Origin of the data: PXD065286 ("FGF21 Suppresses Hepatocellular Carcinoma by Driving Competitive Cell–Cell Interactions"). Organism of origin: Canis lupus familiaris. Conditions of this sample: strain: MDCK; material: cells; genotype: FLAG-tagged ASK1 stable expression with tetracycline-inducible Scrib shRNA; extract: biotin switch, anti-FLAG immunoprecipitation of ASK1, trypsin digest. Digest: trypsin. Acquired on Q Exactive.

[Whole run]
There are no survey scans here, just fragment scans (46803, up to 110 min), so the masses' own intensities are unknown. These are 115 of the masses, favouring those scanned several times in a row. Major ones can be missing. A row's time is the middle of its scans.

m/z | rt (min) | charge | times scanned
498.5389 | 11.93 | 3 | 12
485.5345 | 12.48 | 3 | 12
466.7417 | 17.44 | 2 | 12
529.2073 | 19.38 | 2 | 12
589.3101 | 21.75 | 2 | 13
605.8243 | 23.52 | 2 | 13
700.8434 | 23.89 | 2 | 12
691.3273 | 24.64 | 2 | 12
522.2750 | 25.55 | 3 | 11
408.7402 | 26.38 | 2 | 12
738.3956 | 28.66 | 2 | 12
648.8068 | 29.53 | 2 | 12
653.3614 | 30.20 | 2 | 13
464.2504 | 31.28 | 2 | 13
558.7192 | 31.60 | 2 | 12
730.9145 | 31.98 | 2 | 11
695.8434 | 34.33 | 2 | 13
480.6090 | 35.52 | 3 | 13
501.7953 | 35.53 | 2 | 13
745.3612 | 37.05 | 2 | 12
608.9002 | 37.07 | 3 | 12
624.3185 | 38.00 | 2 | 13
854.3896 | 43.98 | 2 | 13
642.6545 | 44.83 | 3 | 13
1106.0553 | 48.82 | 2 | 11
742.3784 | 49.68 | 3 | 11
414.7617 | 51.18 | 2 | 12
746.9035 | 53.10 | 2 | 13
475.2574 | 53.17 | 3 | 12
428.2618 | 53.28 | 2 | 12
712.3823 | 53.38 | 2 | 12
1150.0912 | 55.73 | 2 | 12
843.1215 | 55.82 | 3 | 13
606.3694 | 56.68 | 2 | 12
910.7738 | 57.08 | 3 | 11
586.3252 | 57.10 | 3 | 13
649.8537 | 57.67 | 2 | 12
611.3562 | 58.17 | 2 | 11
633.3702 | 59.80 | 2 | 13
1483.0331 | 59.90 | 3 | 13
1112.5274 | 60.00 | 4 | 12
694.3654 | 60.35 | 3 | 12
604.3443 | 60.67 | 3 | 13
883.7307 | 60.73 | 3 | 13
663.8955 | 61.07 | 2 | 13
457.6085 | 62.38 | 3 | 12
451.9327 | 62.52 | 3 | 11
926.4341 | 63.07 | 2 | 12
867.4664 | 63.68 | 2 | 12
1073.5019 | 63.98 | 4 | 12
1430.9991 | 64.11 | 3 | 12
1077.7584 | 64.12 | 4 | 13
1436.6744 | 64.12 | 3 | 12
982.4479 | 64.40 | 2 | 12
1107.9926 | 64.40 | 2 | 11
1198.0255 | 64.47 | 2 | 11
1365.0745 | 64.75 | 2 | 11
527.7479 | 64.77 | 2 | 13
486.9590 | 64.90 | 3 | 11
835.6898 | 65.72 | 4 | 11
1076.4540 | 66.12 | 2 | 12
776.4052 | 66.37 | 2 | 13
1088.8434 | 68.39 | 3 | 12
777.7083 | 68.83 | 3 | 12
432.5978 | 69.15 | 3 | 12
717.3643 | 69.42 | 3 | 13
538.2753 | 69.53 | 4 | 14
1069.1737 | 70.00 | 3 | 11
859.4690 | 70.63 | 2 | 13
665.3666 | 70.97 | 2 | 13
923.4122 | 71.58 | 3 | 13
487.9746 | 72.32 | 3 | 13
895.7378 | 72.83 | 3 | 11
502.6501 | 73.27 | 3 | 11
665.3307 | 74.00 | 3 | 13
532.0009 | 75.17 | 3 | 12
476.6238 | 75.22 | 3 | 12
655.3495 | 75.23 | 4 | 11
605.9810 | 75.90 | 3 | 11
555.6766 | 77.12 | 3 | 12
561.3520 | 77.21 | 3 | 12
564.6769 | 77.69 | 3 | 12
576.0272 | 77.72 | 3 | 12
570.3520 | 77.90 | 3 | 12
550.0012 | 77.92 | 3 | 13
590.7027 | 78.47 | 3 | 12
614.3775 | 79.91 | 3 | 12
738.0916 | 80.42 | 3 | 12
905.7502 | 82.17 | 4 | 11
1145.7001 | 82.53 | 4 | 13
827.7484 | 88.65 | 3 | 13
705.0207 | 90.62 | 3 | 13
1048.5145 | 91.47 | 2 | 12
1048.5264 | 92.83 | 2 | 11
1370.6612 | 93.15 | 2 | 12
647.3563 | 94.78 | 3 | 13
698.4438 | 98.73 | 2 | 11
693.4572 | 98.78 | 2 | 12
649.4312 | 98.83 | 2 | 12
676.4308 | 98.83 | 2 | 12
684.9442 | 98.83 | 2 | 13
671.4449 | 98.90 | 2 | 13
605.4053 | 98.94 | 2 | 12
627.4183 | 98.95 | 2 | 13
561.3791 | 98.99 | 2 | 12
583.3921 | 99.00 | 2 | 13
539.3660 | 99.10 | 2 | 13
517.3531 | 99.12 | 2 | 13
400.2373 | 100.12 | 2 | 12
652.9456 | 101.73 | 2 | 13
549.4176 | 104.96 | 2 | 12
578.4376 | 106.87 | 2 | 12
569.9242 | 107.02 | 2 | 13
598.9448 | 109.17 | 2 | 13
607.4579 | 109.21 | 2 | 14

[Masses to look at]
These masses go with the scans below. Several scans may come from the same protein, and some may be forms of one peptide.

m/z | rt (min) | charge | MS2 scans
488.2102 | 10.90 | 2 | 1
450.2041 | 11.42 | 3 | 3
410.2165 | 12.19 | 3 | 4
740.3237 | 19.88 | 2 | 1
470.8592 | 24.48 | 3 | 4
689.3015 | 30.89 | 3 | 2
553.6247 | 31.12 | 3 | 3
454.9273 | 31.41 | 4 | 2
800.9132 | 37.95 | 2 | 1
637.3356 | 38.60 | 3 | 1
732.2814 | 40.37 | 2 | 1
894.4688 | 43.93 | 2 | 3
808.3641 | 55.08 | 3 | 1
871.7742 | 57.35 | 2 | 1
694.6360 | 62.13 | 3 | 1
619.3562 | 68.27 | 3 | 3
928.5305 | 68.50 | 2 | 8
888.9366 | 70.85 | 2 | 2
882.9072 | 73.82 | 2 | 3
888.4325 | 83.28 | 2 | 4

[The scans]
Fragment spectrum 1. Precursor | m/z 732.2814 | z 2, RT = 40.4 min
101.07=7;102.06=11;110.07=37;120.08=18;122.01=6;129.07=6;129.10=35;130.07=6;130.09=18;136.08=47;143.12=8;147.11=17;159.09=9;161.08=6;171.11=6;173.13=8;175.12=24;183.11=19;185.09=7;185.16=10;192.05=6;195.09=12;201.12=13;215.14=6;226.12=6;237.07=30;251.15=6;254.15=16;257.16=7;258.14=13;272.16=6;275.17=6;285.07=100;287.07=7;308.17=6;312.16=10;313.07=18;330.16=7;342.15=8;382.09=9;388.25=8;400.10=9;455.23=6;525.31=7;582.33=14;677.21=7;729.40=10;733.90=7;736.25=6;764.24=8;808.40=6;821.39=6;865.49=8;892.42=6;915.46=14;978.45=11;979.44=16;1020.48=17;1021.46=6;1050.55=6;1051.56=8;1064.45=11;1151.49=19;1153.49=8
Leading candidate: C[+45.9877]YSC[+45.9877]GEFGHIQK
Reliability: very likely, 90%
Alternatives: none
Ion assignments: 101.07 is imm. Q, 102.06 is imm. E, 110.07 is imm. H, 120.08 is imm. F, 122.01 is a1, 129.10 is y1-H2O, 130.09 is y1-NH3, 136.08 is imm. Y, 147.11 is y1, 195.09 is int GH, 251.15 is int HI, 257.16 is y2-H2O, 258.14 is y2-NH3, 275.17 is y2, 285.07 is a2, 308.17 is int GHI, 313.07 is b2, 342.15 is int FGH, 382.09 is b3-H2O, 388.25 is y3, 400.10 is b3, 525.31 is y4, 582.33 is y5, 729.40 is y6, 915.46 is y8, 1064.45 is y9, 1151.49 is y10

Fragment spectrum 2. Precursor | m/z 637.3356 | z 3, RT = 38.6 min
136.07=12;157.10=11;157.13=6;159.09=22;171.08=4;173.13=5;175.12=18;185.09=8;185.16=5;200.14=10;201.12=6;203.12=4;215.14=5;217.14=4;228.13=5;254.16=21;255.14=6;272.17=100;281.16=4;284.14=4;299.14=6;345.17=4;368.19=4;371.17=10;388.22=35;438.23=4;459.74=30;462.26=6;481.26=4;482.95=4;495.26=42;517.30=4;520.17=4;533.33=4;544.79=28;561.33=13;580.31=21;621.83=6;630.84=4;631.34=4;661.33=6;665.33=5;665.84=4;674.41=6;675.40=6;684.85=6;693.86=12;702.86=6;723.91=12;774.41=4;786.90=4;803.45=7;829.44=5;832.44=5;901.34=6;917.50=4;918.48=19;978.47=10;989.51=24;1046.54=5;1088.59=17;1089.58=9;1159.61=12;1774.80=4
Leading candidate: LYRLQEDGLSVWFQR
Reliability: very likely, 90%
Alternatives: none
Ion assignments: 136.07 is imm. Y, 159.09 is imm. W, 175.12 is y1, 217.14 is b3²⁺, 459.74 is b7²⁺, 544.79 is b9²⁺, 631.34 is p-H2O³⁺, 674.41 is b5, 803.45 is b6, 917.50 is y7-H2O, 918.48 is b7, 1088.59 is b9, 1089.58 is y9-H2O

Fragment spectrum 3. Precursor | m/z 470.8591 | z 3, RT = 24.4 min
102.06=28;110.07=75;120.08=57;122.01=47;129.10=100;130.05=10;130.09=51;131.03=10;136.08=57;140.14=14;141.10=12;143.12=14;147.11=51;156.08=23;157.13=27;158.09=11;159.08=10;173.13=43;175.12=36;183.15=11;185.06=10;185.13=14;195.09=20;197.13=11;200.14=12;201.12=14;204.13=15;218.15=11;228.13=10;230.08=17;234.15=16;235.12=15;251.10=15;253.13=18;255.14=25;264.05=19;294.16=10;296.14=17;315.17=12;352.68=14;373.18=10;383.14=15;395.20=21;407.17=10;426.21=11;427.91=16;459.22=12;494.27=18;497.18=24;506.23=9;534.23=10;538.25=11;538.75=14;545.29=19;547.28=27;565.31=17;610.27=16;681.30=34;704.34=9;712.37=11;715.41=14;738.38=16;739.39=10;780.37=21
Leading candidate: C[+45.9877]GETGHVAINC[+45.9877]SK
Reliability: very likely, 90%
Alternatives: none
Ion assignments: 102.06 is imm. E, 110.07 is imm. H, 122.01 is a1, 129.10 is y1-H2O, 130.09 is y1-NH3, 147.11 is y1, 234.15 is y2, 294.16 is int GHV, 296.14 is int TGH, 383.14 is y3, 395.20 is int TGHV, 459.22 is y8²⁺, 497.18 is y4, 538.25 is y10²⁺, 538.75 is y10²⁺+i, 610.27 is y5, 681.30 is y6, 780.37 is y7

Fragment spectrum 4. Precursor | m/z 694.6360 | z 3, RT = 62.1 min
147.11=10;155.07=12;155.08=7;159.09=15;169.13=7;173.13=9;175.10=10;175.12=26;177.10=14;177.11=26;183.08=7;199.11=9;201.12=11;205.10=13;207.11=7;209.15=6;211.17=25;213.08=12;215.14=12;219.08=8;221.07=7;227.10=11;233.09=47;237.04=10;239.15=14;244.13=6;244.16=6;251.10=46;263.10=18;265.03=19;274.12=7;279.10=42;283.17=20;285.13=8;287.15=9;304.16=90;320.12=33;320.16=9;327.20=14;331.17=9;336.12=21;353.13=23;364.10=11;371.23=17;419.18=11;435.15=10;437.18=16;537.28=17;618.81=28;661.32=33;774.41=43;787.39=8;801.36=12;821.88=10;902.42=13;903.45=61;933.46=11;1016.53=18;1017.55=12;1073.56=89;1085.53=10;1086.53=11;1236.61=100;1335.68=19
Leading candidate: YDGFDC[+45.9877]VYGLELNKDER
Reliability: very likely, 90%
Alternatives: none
Ion assignments: 175.12 is y1, 177.10 is int GF-CO, 205.10 is int GF, 237.04 is int DC[+45.9877]-CO, 244.13 is int KD, 251.10 is a2, 263.10 is int FD, 265.03 is int DC[+45.9877], 279.10 is b2, 304.16 is y2, 320.12 is int DGF, 320.16 is int VYG, 336.12 is b3, 364.10 is int DC[+45.9877]V, 419.18 is y3, 435.15 is int DGFD, 537.28 is y9²⁺, 618.81 is y10²⁺, 661.32 is y5, 774.41 is y6, 902.42 is y15²⁺, 903.45 is y7, 1016.53 is y8, 1073.56 is y9, 1236.61 is y10, 1335.68 is y11

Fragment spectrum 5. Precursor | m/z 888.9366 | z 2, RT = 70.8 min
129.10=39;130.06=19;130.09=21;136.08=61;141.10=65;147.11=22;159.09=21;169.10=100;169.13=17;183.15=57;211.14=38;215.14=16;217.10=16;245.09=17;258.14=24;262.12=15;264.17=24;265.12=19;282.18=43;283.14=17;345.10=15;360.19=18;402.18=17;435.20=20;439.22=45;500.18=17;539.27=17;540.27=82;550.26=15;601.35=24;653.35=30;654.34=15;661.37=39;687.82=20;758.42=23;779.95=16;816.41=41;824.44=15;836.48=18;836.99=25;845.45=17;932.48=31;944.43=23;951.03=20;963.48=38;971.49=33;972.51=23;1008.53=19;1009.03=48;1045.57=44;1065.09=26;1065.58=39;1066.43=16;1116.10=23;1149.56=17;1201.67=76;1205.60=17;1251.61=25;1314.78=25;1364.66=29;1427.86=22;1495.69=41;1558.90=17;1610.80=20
Leading candidate: APIMNTWFYITYEK
Reliability: near certain, 99%
Alternatives: none
Ion assignments: 129.10 is y1-H2O, 130.09 is y1-NH3, 136.08 is imm. Y, 141.10 is a2, 147.11 is y1, 159.09 is imm. W, 169.10 is b2, 258.14 is y2-H2O, 264.17 is b3-H2O, 282.18 is b3, 402.18 is int NTW, 435.20 is int TWF, 439.22 is y3, 540.27 is y4, 653.35 is y5, 816.41 is y6, 944.43 is b8-NH3, 963.48 is y7, 1149.56 is y8, 1364.66 is y10, 1495.69 is y11

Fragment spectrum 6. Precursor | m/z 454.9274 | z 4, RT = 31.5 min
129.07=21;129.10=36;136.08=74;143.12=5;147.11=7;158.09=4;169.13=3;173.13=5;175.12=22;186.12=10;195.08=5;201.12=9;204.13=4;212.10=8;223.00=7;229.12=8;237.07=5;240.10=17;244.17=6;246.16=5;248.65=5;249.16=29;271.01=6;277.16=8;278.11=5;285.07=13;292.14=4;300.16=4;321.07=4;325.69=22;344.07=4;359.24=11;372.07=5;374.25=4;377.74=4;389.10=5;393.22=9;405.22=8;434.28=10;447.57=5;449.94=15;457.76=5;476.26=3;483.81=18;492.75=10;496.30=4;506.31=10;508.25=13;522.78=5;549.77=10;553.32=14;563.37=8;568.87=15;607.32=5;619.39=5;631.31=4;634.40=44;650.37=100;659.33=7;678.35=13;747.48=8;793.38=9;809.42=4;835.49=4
Leading candidate: EQC[+45.9877]C[+45.9877]YNC[+45.9877]GKPGHLAR
Reliability: very likely, 90%
Alternatives: none
Ion assignments: 136.08 is imm. Y, 158.09 is y1-NH3, 175.12 is y1, 186.12 is int GK, 240.10 is b2-H2O, 246.16 is y2, 248.65 is y4²⁺, 278.11 is int YN, 292.14 is int PGH, 321.07 is int NC[+45.9877]G, 325.69 is y6²⁺, 359.24 is y3, 389.10 is b3-H2O, 476.26 is int PGHLA, 492.75 is y9²⁺, 496.30 is y4, 549.77 is y10²⁺, 553.32 is y5, 631.31 is y11²⁺, 650.37 is y6, 835.49 is y8

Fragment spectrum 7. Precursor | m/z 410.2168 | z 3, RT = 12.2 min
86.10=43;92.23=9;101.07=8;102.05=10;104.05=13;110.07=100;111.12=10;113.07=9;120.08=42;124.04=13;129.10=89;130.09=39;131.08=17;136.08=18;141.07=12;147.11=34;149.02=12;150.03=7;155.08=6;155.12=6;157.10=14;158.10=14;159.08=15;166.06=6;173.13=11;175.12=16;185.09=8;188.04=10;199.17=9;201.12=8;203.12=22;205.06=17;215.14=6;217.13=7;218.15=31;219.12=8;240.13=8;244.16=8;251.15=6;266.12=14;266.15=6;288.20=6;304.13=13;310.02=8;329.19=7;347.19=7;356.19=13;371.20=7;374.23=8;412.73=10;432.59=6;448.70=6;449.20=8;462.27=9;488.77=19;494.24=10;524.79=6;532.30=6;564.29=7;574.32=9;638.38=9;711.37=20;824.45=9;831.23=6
Leading candidate: TGM[Oxidation]VIHQVEAK
Reliability: near certain, 99%
Alternatives: none
Ion assignments: 86.10 is imm. L/I, 101.07 is imm. Q, 102.05 is imm. E, 104.05 is imm. M, 110.07 is imm. H, 129.10 is y1-H2O, 130.09 is y1-NH3, 131.08 is a2, 141.07 is b2-H2O, 147.11 is y1, 159.08 is b2, 201.12 is y2-NH3, 205.06 is int GM[Oxidation], 218.15 is y2, 251.15 is int IH, 266.12 is int HQ, 304.13 is int GM[Oxidation]V, 329.19 is y3-H2O, 347.19 is y3, 356.19 is y6²⁺, 412.73 is y7²⁺, 462.27 is y8²⁺, 494.24 is int HQVE, 564.29 is y10²⁺, 574.32 is y5, 711.37 is y6, 824.45 is y7

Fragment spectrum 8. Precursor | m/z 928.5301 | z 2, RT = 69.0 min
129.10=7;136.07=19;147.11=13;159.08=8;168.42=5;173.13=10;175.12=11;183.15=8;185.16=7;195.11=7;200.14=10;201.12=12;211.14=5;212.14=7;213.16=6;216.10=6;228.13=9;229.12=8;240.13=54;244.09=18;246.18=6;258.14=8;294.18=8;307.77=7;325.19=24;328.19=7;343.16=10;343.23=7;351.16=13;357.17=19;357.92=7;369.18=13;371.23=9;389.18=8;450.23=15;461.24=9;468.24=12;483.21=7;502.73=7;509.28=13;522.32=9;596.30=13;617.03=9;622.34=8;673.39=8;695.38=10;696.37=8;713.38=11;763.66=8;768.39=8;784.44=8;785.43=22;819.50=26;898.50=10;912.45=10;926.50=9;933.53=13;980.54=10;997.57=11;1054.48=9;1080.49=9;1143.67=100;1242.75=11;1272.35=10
Leading candidate: GTVLDQVPINPSLYLVK
Reliability: near certain, 99%
Alternatives: none
Ion assignments: 129.10 is y1-H2O, 136.07 is imm. Y, 147.11 is y1, 159.08 is b2, 173.13 is int TV-CO, 183.15 is int PI-CO, 185.16 is int VL-CO, 200.14 is int QV-CO, 201.12 is int TV, 211.14 is int PI, 213.16 is int VL, 216.10 is int DQ-CO, 228.13 is int QV, 229.12 is int LD, 240.13 is b3-H2O, 244.09 is int DQ, 246.18 is y2, 258.14 is b3, 325.19 is int QVP, 328.19 is int VLD, 343.16 is int DQV, 343.23 is a4, 357.17 is int LDQ, 371.23 is b4, 461.24 is int PSLY, 468.24 is b5-H2O, 522.32 is y4, 596.30 is b6-H2O, 673.39 is int PSLYLV, 695.38 is b7-H2O, 696.37 is b7-NH3, 713.38 is b7, 819.50 is y7, 933.53 is y8, 1143.67 is y10, 1242.75 is y11

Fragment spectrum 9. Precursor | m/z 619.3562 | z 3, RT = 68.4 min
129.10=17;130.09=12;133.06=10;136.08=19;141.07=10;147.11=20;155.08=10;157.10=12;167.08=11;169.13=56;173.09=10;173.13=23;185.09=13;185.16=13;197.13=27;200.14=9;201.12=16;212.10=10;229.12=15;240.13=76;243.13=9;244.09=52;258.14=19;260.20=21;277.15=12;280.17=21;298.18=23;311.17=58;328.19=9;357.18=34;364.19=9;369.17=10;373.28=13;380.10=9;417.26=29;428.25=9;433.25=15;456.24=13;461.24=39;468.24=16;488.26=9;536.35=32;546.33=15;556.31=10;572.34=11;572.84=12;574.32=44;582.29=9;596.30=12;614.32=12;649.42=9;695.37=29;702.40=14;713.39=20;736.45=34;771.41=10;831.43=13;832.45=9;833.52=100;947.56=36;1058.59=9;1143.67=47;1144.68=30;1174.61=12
Leading candidate: GTVLDQVPVNPSLYLIK
Reliability: near certain, 99%
Alternatives: none
Ion assignments: 129.10 is y1-H2O, 130.09 is y1-NH3, 136.08 is imm. Y, 141.07 is b2-H2O, 147.11 is y1, 157.10 is int PS-CO, 167.08 is int PS-H2O, 169.13 is int VP-CO, 173.13 is int TV-CO, 185.09 is int PS, 197.13 is int VP, 201.12 is int TV, 212.10 is int NP, 229.12 is int LD, 240.13 is b3-H2O, 244.09 is int DQ, 258.14 is b3, 260.20 is y2, 277.15 is int LY, 280.17 is int PSL-H2O, 298.18 is int PSL, 311.17 is int PVN, 328.19 is int VLD, 357.18 is int LDQ, 364.19 is int SLY, 373.28 is y3, 417.26 is y7²⁺, 456.24 is int VLDQ, 461.24 is int PSLY, 468.24 is b5-H2O, 536.35 is y4, 572.34 is y10²⁺, 572.84 is y10²⁺+i, 574.32 is int PSLYL, 596.30 is b6-H2O, 614.32 is b6, 649.42 is y5, 695.37 is b7-H2O, 713.39 is b7, 736.45 is y6, 833.52 is y7, 947.56 is y8, 1143.67 is y10

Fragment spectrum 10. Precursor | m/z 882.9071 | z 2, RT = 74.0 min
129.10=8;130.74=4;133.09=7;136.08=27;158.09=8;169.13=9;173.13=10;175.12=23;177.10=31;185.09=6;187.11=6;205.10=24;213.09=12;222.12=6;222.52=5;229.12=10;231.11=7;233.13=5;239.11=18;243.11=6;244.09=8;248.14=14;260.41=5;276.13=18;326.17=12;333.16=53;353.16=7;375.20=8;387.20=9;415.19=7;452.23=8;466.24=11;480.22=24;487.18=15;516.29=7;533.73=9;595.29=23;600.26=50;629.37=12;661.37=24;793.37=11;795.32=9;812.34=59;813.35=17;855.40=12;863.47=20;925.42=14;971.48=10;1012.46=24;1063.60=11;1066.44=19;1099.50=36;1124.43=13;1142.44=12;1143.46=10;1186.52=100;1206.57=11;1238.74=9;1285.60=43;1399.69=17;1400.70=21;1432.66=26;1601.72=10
Leading candidate: GFQFVSSSLPDIC[+45.9877]YR
Reliability: very likely, 90%
Alternatives: none
Ion assignments: 136.08 is imm. Y, 158.09 is y1-NH3, 175.12 is y1, 177.10 is a2, 185.09 is int PD-CO, 187.11 is int VS, 205.10 is b2, 213.09 is int PD, 229.12 is int DI, 248.14 is int FQ-CO, 276.13 is int FQ, 326.17 is int LPD, 333.16 is b3, 375.20 is int QFV, 452.23 is a4, 480.22 is b4, 487.18 is y3, 600.26 is y4, 795.32 is y6-NH3, 812.34 is y6, 925.42 is y7, 1012.46 is y8, 1099.50 is y9, 1186.52 is y10, 1285.60 is y11, 1432.66 is y12

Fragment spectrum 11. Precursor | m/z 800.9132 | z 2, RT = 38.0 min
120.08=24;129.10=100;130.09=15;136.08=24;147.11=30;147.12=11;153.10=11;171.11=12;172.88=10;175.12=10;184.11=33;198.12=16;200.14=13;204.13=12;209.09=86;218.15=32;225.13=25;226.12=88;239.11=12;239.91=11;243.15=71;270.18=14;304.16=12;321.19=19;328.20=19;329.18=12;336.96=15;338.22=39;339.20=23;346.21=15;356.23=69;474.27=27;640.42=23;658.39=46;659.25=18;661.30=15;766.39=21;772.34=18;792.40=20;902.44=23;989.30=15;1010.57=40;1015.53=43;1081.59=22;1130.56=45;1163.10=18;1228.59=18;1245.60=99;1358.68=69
Leading candidate: KNLDLAAATAEEAQR
Reliability: long shot, 30%
Alternatives: none
Ion assignments: 175.12 is y1, 225.13 is b2-H2O, 226.12 is b2-NH3, 243.15 is b2, 338.22 is b3-H2O, 339.20 is b3-NH3, 356.23 is b3, 792.40 is p-NH3²⁺, 1130.56 is y11, 1228.59 is y12-NH3, 1245.60 is y12, 1358.68 is y13

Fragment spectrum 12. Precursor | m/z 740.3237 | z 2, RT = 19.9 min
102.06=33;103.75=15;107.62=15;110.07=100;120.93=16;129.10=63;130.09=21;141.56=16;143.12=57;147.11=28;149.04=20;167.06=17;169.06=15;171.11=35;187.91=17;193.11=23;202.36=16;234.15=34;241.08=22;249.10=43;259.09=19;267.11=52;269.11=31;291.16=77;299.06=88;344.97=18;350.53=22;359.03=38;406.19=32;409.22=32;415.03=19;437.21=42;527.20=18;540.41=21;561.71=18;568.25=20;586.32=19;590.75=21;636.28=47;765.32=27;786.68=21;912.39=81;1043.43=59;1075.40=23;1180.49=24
Leading candidate: AVEHMFETEDGSK
Reliability: near certain, 99%
Alternatives: none
Ion assignments: 102.06 is imm. E, 110.07 is imm. H, 129.10 is y1-H2O, 130.09 is y1-NH3, 143.12 is a2, 147.11 is y1, 171.11 is b2, 234.15 is y2, 249.10 is int EH-H2O, 267.11 is int EH, 269.11 is int HM, 291.16 is y3, 406.19 is y4, 409.22 is a4, 437.21 is b4, 568.25 is b5, 590.75 is y10²⁺, 636.28 is y6, 765.32 is y7, 912.39 is y8, 1043.43 is y9, 1180.49 is y10

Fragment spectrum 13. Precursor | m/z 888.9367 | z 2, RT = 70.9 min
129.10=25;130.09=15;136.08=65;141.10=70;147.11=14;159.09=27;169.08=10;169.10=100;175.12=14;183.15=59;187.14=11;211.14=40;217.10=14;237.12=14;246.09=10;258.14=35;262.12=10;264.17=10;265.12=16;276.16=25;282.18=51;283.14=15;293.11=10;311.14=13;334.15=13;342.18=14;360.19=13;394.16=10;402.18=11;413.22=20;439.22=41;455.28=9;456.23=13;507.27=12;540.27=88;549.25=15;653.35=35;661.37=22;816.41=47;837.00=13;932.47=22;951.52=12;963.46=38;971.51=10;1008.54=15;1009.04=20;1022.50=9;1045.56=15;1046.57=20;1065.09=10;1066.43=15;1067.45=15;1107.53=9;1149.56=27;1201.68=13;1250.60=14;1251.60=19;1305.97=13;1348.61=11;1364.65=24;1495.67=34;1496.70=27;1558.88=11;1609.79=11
Same precursor as scan 5 and at about the same time. Recurring here: scan 5's b3, y1, y3, y4, y5, y6, y8 and y10.
Leading candidate: APIMNTWFYITYEK
Reliability: near certain, 99%
Alternatives: none
Ion assignments: 129.10 is y1-H2O, 130.09 is y1-NH3, 136.08 is imm. Y, 141.10 is a2, 147.11 is y1, 159.09 is imm. W, 169.10 is b2, 183.15 is int PI-CO, 211.14 is int PI, 237.12 is int TY-CO, 246.09 is int MN, 258.14 is y2-H2O, 264.17 is b3-H2O, 265.12 is int TY, 276.16 is y2, 282.18 is b3, 283.14 is int FY-CO, 293.11 is int YE, 311.14 is int FY, 334.15 is int WF, 342.18 is int PIM, 402.18 is int NTW, 413.22 is b4, 439.22 is y3, 540.27 is y4, 653.35 is y5, 816.41 is y6, 1149.56 is y8, 1250.60 is y9, 1251.60 is y9+i, 1364.65 is y10

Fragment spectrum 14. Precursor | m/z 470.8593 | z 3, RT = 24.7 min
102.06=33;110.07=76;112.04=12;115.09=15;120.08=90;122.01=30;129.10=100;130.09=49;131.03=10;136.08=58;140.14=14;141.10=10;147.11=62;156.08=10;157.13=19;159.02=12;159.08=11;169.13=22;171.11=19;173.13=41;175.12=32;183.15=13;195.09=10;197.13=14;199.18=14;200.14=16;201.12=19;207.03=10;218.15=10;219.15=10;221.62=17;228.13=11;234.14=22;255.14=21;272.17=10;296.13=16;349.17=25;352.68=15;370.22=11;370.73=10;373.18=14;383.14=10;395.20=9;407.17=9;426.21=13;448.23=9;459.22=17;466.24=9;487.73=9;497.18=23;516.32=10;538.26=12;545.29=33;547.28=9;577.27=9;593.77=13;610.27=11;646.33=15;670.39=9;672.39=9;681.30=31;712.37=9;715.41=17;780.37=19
Same precursor as scan 3 and at about the same time. The peaks in common include scan 3's y2, y3, y4, y5, y6, y7, y8²⁺ and y10²⁺.
Leading candidate: C[+45.9877]GETGHVAINC[+45.9877]SK
Reliability: very likely, 90%
Alternatives: none
Ion assignments: 102.06 is imm. E, 110.07 is imm. H, 122.01 is a1, 129.10 is y1-H2O, 130.09 is y1-NH3, 147.11 is y1, 207.03 is b2, 234.14 is y2, 296.13 is int TGH, 383.14 is y3, 395.20 is int TGHV, 459.22 is y8²⁺, 487.73 is y9²⁺, 497.18 is y4, 538.26 is y10²⁺, 593.77 is y11-H2O²⁺, 610.27 is y5, 681.30 is y6, 780.37 is y7

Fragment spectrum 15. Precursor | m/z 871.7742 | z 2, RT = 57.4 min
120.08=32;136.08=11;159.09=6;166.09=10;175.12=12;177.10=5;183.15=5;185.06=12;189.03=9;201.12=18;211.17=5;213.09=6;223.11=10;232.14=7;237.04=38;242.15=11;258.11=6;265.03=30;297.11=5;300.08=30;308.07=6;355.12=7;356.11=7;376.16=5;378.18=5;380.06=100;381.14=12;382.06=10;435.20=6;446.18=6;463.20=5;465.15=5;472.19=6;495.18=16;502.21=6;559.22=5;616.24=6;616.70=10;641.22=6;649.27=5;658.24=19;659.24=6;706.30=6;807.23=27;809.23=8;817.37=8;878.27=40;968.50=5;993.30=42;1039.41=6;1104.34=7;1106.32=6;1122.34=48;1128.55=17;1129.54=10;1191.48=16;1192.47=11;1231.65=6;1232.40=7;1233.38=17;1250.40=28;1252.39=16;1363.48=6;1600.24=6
Leading candidate: DC[+45.9877]DLQEDAC[+45.9877]YNC[+45.9877]GR
Reliability: very likely, 90%
Alternatives: none
Ion assignments: 136.08 is imm. Y, 175.12 is y1, 232.14 is y2, 237.04 is a2, 242.15 is int LQ, 258.11 is int QE, 265.03 is b2, 380.06 is b3, 381.14 is y3, 495.18 is y4, 616.70 is y10-H2O²⁺, 641.22 is y5-NH3, 658.24 is y5, 807.23 is y6, 878.27 is y7, 993.30 is y8, 1104.34 is y9-H2O, 1122.34 is y9, 1232.40 is y10-H2O, 1233.38 is y10-NH3, 1250.40 is y10, 1363.48 is y11

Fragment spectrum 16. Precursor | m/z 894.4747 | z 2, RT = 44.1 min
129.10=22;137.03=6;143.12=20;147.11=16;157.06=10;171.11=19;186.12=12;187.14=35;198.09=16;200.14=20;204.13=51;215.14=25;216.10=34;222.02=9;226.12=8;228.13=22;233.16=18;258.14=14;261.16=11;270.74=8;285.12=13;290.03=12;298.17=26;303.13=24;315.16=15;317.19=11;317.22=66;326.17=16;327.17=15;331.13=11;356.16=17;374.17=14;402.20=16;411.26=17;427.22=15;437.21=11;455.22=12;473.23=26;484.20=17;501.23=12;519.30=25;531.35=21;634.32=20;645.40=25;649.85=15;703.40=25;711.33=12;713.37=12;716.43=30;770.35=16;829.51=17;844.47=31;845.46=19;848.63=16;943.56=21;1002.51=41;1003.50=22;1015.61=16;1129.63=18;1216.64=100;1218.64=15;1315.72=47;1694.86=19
Leading candidate: VASSQVSDANLANTIIGK
Reliability: near certain, 99%
Alternatives: none
Ion assignments: 129.10 is y1-H2O, 143.12 is a2, 147.11 is y1, 171.11 is b2, 186.12 is y2-H2O, 187.14 is int TI-CO, 198.09 is int SQ-H2O, 200.14 is int QV-CO, 204.13 is y2, 215.14 is int TI, 216.10 is int SQ, 228.13 is int QV, 258.14 is b3, 285.12 is int SSQ-H2O, 303.13 is int SSQ, 315.16 is int SQV, 317.22 is y3, 327.17 is b4-H2O, 374.17 is int ASSQ, 402.20 is int SSQV, 455.22 is b5-H2O, 473.23 is b5, 531.35 is y5, 645.40 is y6, 649.85 is y13-NH3²⁺, 716.43 is y7, 829.51 is y8, 943.56 is y9, 1129.63 is y11, 1216.64 is y12, 1315.72 is y13

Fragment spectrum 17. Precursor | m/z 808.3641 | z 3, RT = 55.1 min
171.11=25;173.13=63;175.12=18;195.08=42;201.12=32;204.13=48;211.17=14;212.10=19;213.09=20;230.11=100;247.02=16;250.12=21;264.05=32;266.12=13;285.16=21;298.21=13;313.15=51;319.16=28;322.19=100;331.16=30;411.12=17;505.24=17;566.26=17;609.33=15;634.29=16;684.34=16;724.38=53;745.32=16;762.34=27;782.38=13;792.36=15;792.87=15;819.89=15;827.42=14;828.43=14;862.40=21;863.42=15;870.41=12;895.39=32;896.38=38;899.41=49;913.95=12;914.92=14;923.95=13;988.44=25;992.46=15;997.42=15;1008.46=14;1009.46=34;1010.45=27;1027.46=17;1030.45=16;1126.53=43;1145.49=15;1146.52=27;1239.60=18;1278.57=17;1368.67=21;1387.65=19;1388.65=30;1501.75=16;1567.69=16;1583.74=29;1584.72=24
Leading candidate: TQTVC[+45.9877]NFTDGALVQHQEWDGK
Reliability: very likely, 90%
Alternatives: none
Ion assignments: 173.13 is int TV-CO, 201.12 is int TV, 204.13 is y2, 212.10 is b2-H2O, 213.09 is b2-NH3, 230.11 is b2, 264.05 is int C[+45.9877]N, 266.12 is int QH, 313.15 is b3-H2O, 319.16 is y3, 331.16 is b3, 411.12 is int C[+45.9877]NF, 505.24 is y4, 634.29 is y5, 684.34 is y12²⁺, 745.32 is y6-NH3, 762.34 is y6, 895.39 is b16²⁺, 899.41 is y7, 988.44 is y17-H2O²⁺, 997.42 is y17²⁺, 1009.46 is y8-H2O, 1027.46 is y8, 1126.53 is y9, 1239.60 is y10, 1583.74 is y14

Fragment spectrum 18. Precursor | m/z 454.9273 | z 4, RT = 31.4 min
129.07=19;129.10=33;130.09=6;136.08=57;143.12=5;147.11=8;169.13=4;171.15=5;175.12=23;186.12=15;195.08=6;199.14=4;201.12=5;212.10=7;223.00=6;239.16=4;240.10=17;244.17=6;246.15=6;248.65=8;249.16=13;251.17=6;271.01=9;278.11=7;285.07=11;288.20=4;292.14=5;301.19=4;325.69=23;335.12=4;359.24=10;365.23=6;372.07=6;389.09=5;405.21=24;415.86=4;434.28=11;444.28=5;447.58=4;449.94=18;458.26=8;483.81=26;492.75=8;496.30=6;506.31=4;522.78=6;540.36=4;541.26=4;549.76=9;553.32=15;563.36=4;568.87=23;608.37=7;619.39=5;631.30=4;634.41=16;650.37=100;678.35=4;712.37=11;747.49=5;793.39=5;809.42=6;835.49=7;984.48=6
Same precursor as scan 6 and at about the same time. The peaks in common include scan 6's y4²⁺, y5, y6, y6²⁺, y8, y9²⁺, y10²⁺ and y11²⁺.
Leading candidate: EQC[+45.9877]C[+45.9877]YNC[+45.9877]GKPGHLAR
Reliability: very likely, 90%
Alternatives: none
Ion assignments: 136.08 is imm. Y, 175.12 is y1, 186.12 is int GK, 240.10 is b2-H2O, 246.15 is y2, 248.65 is y4²⁺, 278.11 is int YN, 292.14 is int PGH, 325.69 is y6²⁺, 335.12 is int C[+45.9877]GK, 359.24 is y3, 389.09 is b3-H2O, 492.75 is y9²⁺, 496.30 is y4, 541.26 is y10-NH3²⁺, 549.76 is y10²⁺, 553.32 is y5, 631.30 is y11²⁺, 650.37 is y6, 835.49 is y8, 984.48 is y9

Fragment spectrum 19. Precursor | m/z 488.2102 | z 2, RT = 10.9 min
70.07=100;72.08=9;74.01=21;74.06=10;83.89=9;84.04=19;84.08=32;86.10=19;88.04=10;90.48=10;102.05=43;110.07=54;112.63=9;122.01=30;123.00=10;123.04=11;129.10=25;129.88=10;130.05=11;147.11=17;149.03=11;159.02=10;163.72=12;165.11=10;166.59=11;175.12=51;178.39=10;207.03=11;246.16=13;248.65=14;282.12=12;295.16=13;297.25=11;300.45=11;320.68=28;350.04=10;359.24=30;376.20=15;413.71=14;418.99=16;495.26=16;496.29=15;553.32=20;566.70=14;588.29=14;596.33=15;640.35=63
Leading candidate: C[+45.9877]GESGHLAR
Reliability: very likely, 90%
Alternatives: none
Ion assignments: 84.04 is imm. E-H2O, 86.10 is imm. L/I, 102.05 is imm. E, 110.07 is imm. H, 122.01 is a1, 175.12 is y1, 207.03 is b2, 246.16 is y2, 248.65 is y4²⁺, 282.12 is int SGH, 320.68 is y6²⁺, 359.24 is y3, 376.20 is y7-H2O²⁺, 413.71 is y8²⁺, 496.29 is y4, 553.32 is y5, 640.35 is y6

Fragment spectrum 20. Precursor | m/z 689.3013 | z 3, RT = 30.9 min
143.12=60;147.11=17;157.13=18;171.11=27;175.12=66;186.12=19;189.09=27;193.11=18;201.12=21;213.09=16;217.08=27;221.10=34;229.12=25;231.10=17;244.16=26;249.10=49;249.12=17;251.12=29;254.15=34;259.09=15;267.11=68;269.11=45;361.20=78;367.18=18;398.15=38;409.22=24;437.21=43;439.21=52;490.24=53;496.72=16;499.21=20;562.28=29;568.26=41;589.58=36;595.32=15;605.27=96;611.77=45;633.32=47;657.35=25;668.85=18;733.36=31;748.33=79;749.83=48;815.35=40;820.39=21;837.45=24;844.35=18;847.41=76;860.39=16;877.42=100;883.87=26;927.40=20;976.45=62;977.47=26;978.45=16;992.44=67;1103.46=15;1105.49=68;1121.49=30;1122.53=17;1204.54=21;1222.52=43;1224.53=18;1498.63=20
Compared with scan 12, the neutral mass is about 586.25 Da heavier. Recurring here: scan 12's b2, b4 and b5. Shifted by that mass: scan 12's y1 to 733.36 (y5 here), y2 to 820.39 (y6 here), y3 to 877.42 (y7 here), y4 to 992.44 (y8 here), y6 to 1222.52 (y10 here).
Leading candidate: AVEHMFETEDGSKDEWR
Reliability: near certain, 99%
Alternatives: none
Ion assignments: 143.12 is a2, 171.11 is b2, 175.12 is y1, 201.12 is int VE-CO, 213.09 is int ET-H2O, 229.12 is int VE, 231.10 is int ET, 249.10 is int EH-H2O, 267.11 is int EH, 269.11 is int HM, 361.20 is y2, 367.18 is y5²⁺, 398.15 is int EHM, 409.22 is a4, 437.21 is b4, 439.21 is y7²⁺, 490.24 is y3, 496.72 is y8²⁺, 568.26 is b5, 589.58 is y14³⁺, 605.27 is y4, 611.77 is y10²⁺, 733.36 is y5, 749.83 is y12²⁺, 815.35 is y13²⁺, 820.39 is y6, 844.35 is b7, 860.39 is y7-NH3, 877.42 is y7, 883.87 is y14²⁺, 927.40 is b8-H2O, 992.44 is y8, 1103.46 is y9-H2O, 1121.49 is y9, 1204.54 is y10-H2O, 1222.52 is y10, 1498.63 is y12

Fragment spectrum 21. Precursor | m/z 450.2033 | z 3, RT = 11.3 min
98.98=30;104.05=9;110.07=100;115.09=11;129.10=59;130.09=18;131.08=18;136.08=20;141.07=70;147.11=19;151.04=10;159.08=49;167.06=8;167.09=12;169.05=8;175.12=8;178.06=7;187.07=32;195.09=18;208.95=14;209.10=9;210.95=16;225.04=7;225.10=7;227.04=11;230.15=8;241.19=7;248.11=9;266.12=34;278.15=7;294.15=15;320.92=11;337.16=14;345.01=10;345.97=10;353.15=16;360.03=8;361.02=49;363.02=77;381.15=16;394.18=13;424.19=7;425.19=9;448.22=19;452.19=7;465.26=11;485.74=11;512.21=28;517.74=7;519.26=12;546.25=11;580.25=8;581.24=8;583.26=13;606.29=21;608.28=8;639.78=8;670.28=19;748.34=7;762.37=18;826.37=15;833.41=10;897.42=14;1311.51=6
Leading candidate: ADAGHAGVSASMM[Oxidation]K
Reliability: likely, 70%
Alternatives: ADAGHAGVSASM[Oxidation]MK [long shot, 30%]
Ion assignments, taking the likeliest candidate: 104.05 is imm. M, 110.07 is imm. H, 129.10 is y1-H2O, 130.09 is y1-NH3, 147.11 is y1, 159.08 is a2, 187.07 is b2, 230.15 is y2-CH4SO, 266.12 is int AGH, 294.15 is y2, 337.16 is int AGHA, 381.15 is int DAGH, 424.19 is a5, 425.19 is y3, 448.22 is y4-CH4SO, 452.19 is b5, 485.74 is y10-CH4SO²⁺, 512.21 is y4, 517.74 is y10²⁺, 519.26 is y5-CH4SO, 546.25 is y11²⁺, 580.25 is b7, 583.26 is y5, 606.29 is y6-CH4SO, 670.28 is y6, 748.34 is b9-H2O, 762.37 is y8-CH4SO, 826.37 is y8, 833.41 is y9-CH4SO, 897.42 is y9

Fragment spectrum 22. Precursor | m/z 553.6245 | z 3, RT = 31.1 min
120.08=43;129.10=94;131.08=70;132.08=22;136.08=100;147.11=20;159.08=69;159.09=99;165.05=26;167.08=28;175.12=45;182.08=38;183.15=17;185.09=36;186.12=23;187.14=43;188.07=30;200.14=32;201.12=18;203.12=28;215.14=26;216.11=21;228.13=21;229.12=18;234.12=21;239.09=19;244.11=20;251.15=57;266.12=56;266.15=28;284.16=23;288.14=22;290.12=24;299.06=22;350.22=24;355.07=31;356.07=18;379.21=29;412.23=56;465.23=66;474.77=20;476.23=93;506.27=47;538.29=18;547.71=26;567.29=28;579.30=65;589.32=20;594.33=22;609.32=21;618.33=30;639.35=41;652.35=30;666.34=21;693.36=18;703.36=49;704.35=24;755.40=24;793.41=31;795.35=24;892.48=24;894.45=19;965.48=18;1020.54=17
Leading candidate: TGMVIHQVEAKPSVY
Reliability: near certain, 99%
Alternatives: none
Ion assignments: 131.08 is a2, 136.08 is imm. Y, 159.08 is b2, 182.08 is y1, 266.15 is int PSV-H2O, 284.16 is int PSV, 288.14 is int GMV, 290.12 is b3, 350.22 is int VIH, 379.21 is int IHQ, 465.23 is y4, 579.30 is y10²⁺, 589.32 is b11-NH3²⁺, 793.41 is y7, 892.48 is y8, 1020.54 is y9

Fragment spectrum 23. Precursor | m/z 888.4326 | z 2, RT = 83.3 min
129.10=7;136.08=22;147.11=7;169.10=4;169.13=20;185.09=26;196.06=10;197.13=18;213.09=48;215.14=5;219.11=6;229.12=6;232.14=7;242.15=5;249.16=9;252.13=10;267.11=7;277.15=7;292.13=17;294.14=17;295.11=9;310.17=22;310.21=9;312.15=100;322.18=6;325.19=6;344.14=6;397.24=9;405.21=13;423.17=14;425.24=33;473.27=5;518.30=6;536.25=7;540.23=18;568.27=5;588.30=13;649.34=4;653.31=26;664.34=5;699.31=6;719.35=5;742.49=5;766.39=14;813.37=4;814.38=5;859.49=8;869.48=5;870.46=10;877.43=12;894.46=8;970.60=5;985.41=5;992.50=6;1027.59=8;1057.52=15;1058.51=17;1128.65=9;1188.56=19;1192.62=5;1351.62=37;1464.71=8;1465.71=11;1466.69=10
Leading candidate: DPVLYMYQLLDDYK
Reliability: near certain, 99%
Alternatives: none
Ion assignments: 129.10 is y1-H2O, 136.08 is imm. Y, 147.11 is y1, 169.13 is int PV-CO, 185.09 is a2, 197.13 is int PV, 213.09 is b2, 229.12 is int LD, 242.15 is int QL, 249.16 is int LY-CO, 267.11 is int YM-CO, 277.15 is int LY, 292.13 is int YQ, 294.14 is b3-H2O, 295.11 is int YM, 310.17 is y2, 310.21 is int PVL, 312.15 is b3, 344.14 is int LDD, 397.24 is a4, 405.21 is int YQL, 423.17 is int MYQ, 425.24 is b4, 473.27 is int PVLY, 518.30 is int YQLL, 536.25 is int MYQL, 540.23 is y4, 588.30 is b5, 653.31 is y5, 719.35 is b6, 766.39 is y6, 877.43 is y7-NH3, 894.46 is y7, 1057.52 is y8, 1188.56 is y9, 1351.62 is y10, 1464.71 is y11, 1465.71 is y11+i, 1466.69 is b12

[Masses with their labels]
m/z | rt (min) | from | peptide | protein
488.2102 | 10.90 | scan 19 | C[+45.9877]GESGHLAR | CNBP
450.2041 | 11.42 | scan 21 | ADAGHAGVSASMM[Oxidation]K (site uncertain) | SPIN1
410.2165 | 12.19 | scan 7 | TGM[Oxidation]VIHQVEAK | SPIN1
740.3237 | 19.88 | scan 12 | AVEHMFETEDGSK | SPIN1
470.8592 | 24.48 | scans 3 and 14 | C[+45.9877]GETGHVAINC[+45.9877]SK | CNBP
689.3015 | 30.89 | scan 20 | AVEHMFETEDGSKDEWR | SPIN1
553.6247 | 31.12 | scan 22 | TGMVIHQVEAKPSVY | SPIN1
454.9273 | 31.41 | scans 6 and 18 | EQC[+45.9877]C[+45.9877]YNC[+45.9877]GKPGHLAR | CNBP
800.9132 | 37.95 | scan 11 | KNLDLAAATAEEAQR (only a guess) | PLCD3, if the peptide is right
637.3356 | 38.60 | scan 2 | LYRLQEDGLSVWFQR | PLCD3
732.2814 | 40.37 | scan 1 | C[+45.9877]YSC[+45.9877]GEFGHIQK | CNBP
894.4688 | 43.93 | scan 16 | VASSQVSDANLANTIIGK | a variant or close relative of SPIN1
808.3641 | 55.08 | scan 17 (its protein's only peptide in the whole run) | TQTVC[+45.9877]NFTDGALVQHQEWDGK | FABP5 (rests on one peptide)
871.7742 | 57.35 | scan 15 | DC[+45.9877]DLQEDAC[+45.9877]YNC[+45.9877]GR | CNBP
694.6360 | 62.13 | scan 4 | YDGFDC[+45.9877]VYGLELNKDER | SPIN1
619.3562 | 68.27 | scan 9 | GTVLDQVPVNPSLYLIK | SPIN1
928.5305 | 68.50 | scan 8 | GTVLDQVPINPSLYLVK | a variant or close relative of SPIN1
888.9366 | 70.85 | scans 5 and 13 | APIMNTWFYITYEK | SPIN1
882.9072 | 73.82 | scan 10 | GFQFVSSSLPDIC[+45.9877]YR | CNBP
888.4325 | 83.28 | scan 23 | DPVLYMYQLLDDYK | SPIN1

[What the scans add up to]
- Scans 1, 3, 6, 10, 14, 15, 18 and 19: 6 peptides of CCHC-type zinc finger nucleic acid binding protein (CNBP, A0A8C0NCY1). These scans cover residues 42-56, 66-79, 95-109, 119-130, 140-152 and 161-169 of its 177 residues.
- Scans 4, 5, 7, 8, 9, 12, 13, 16, 20, 21, 22 and 23: 11 peptides of Spindlin 1 (SPIN1, A0A8P0TVF1) or of its close relatives.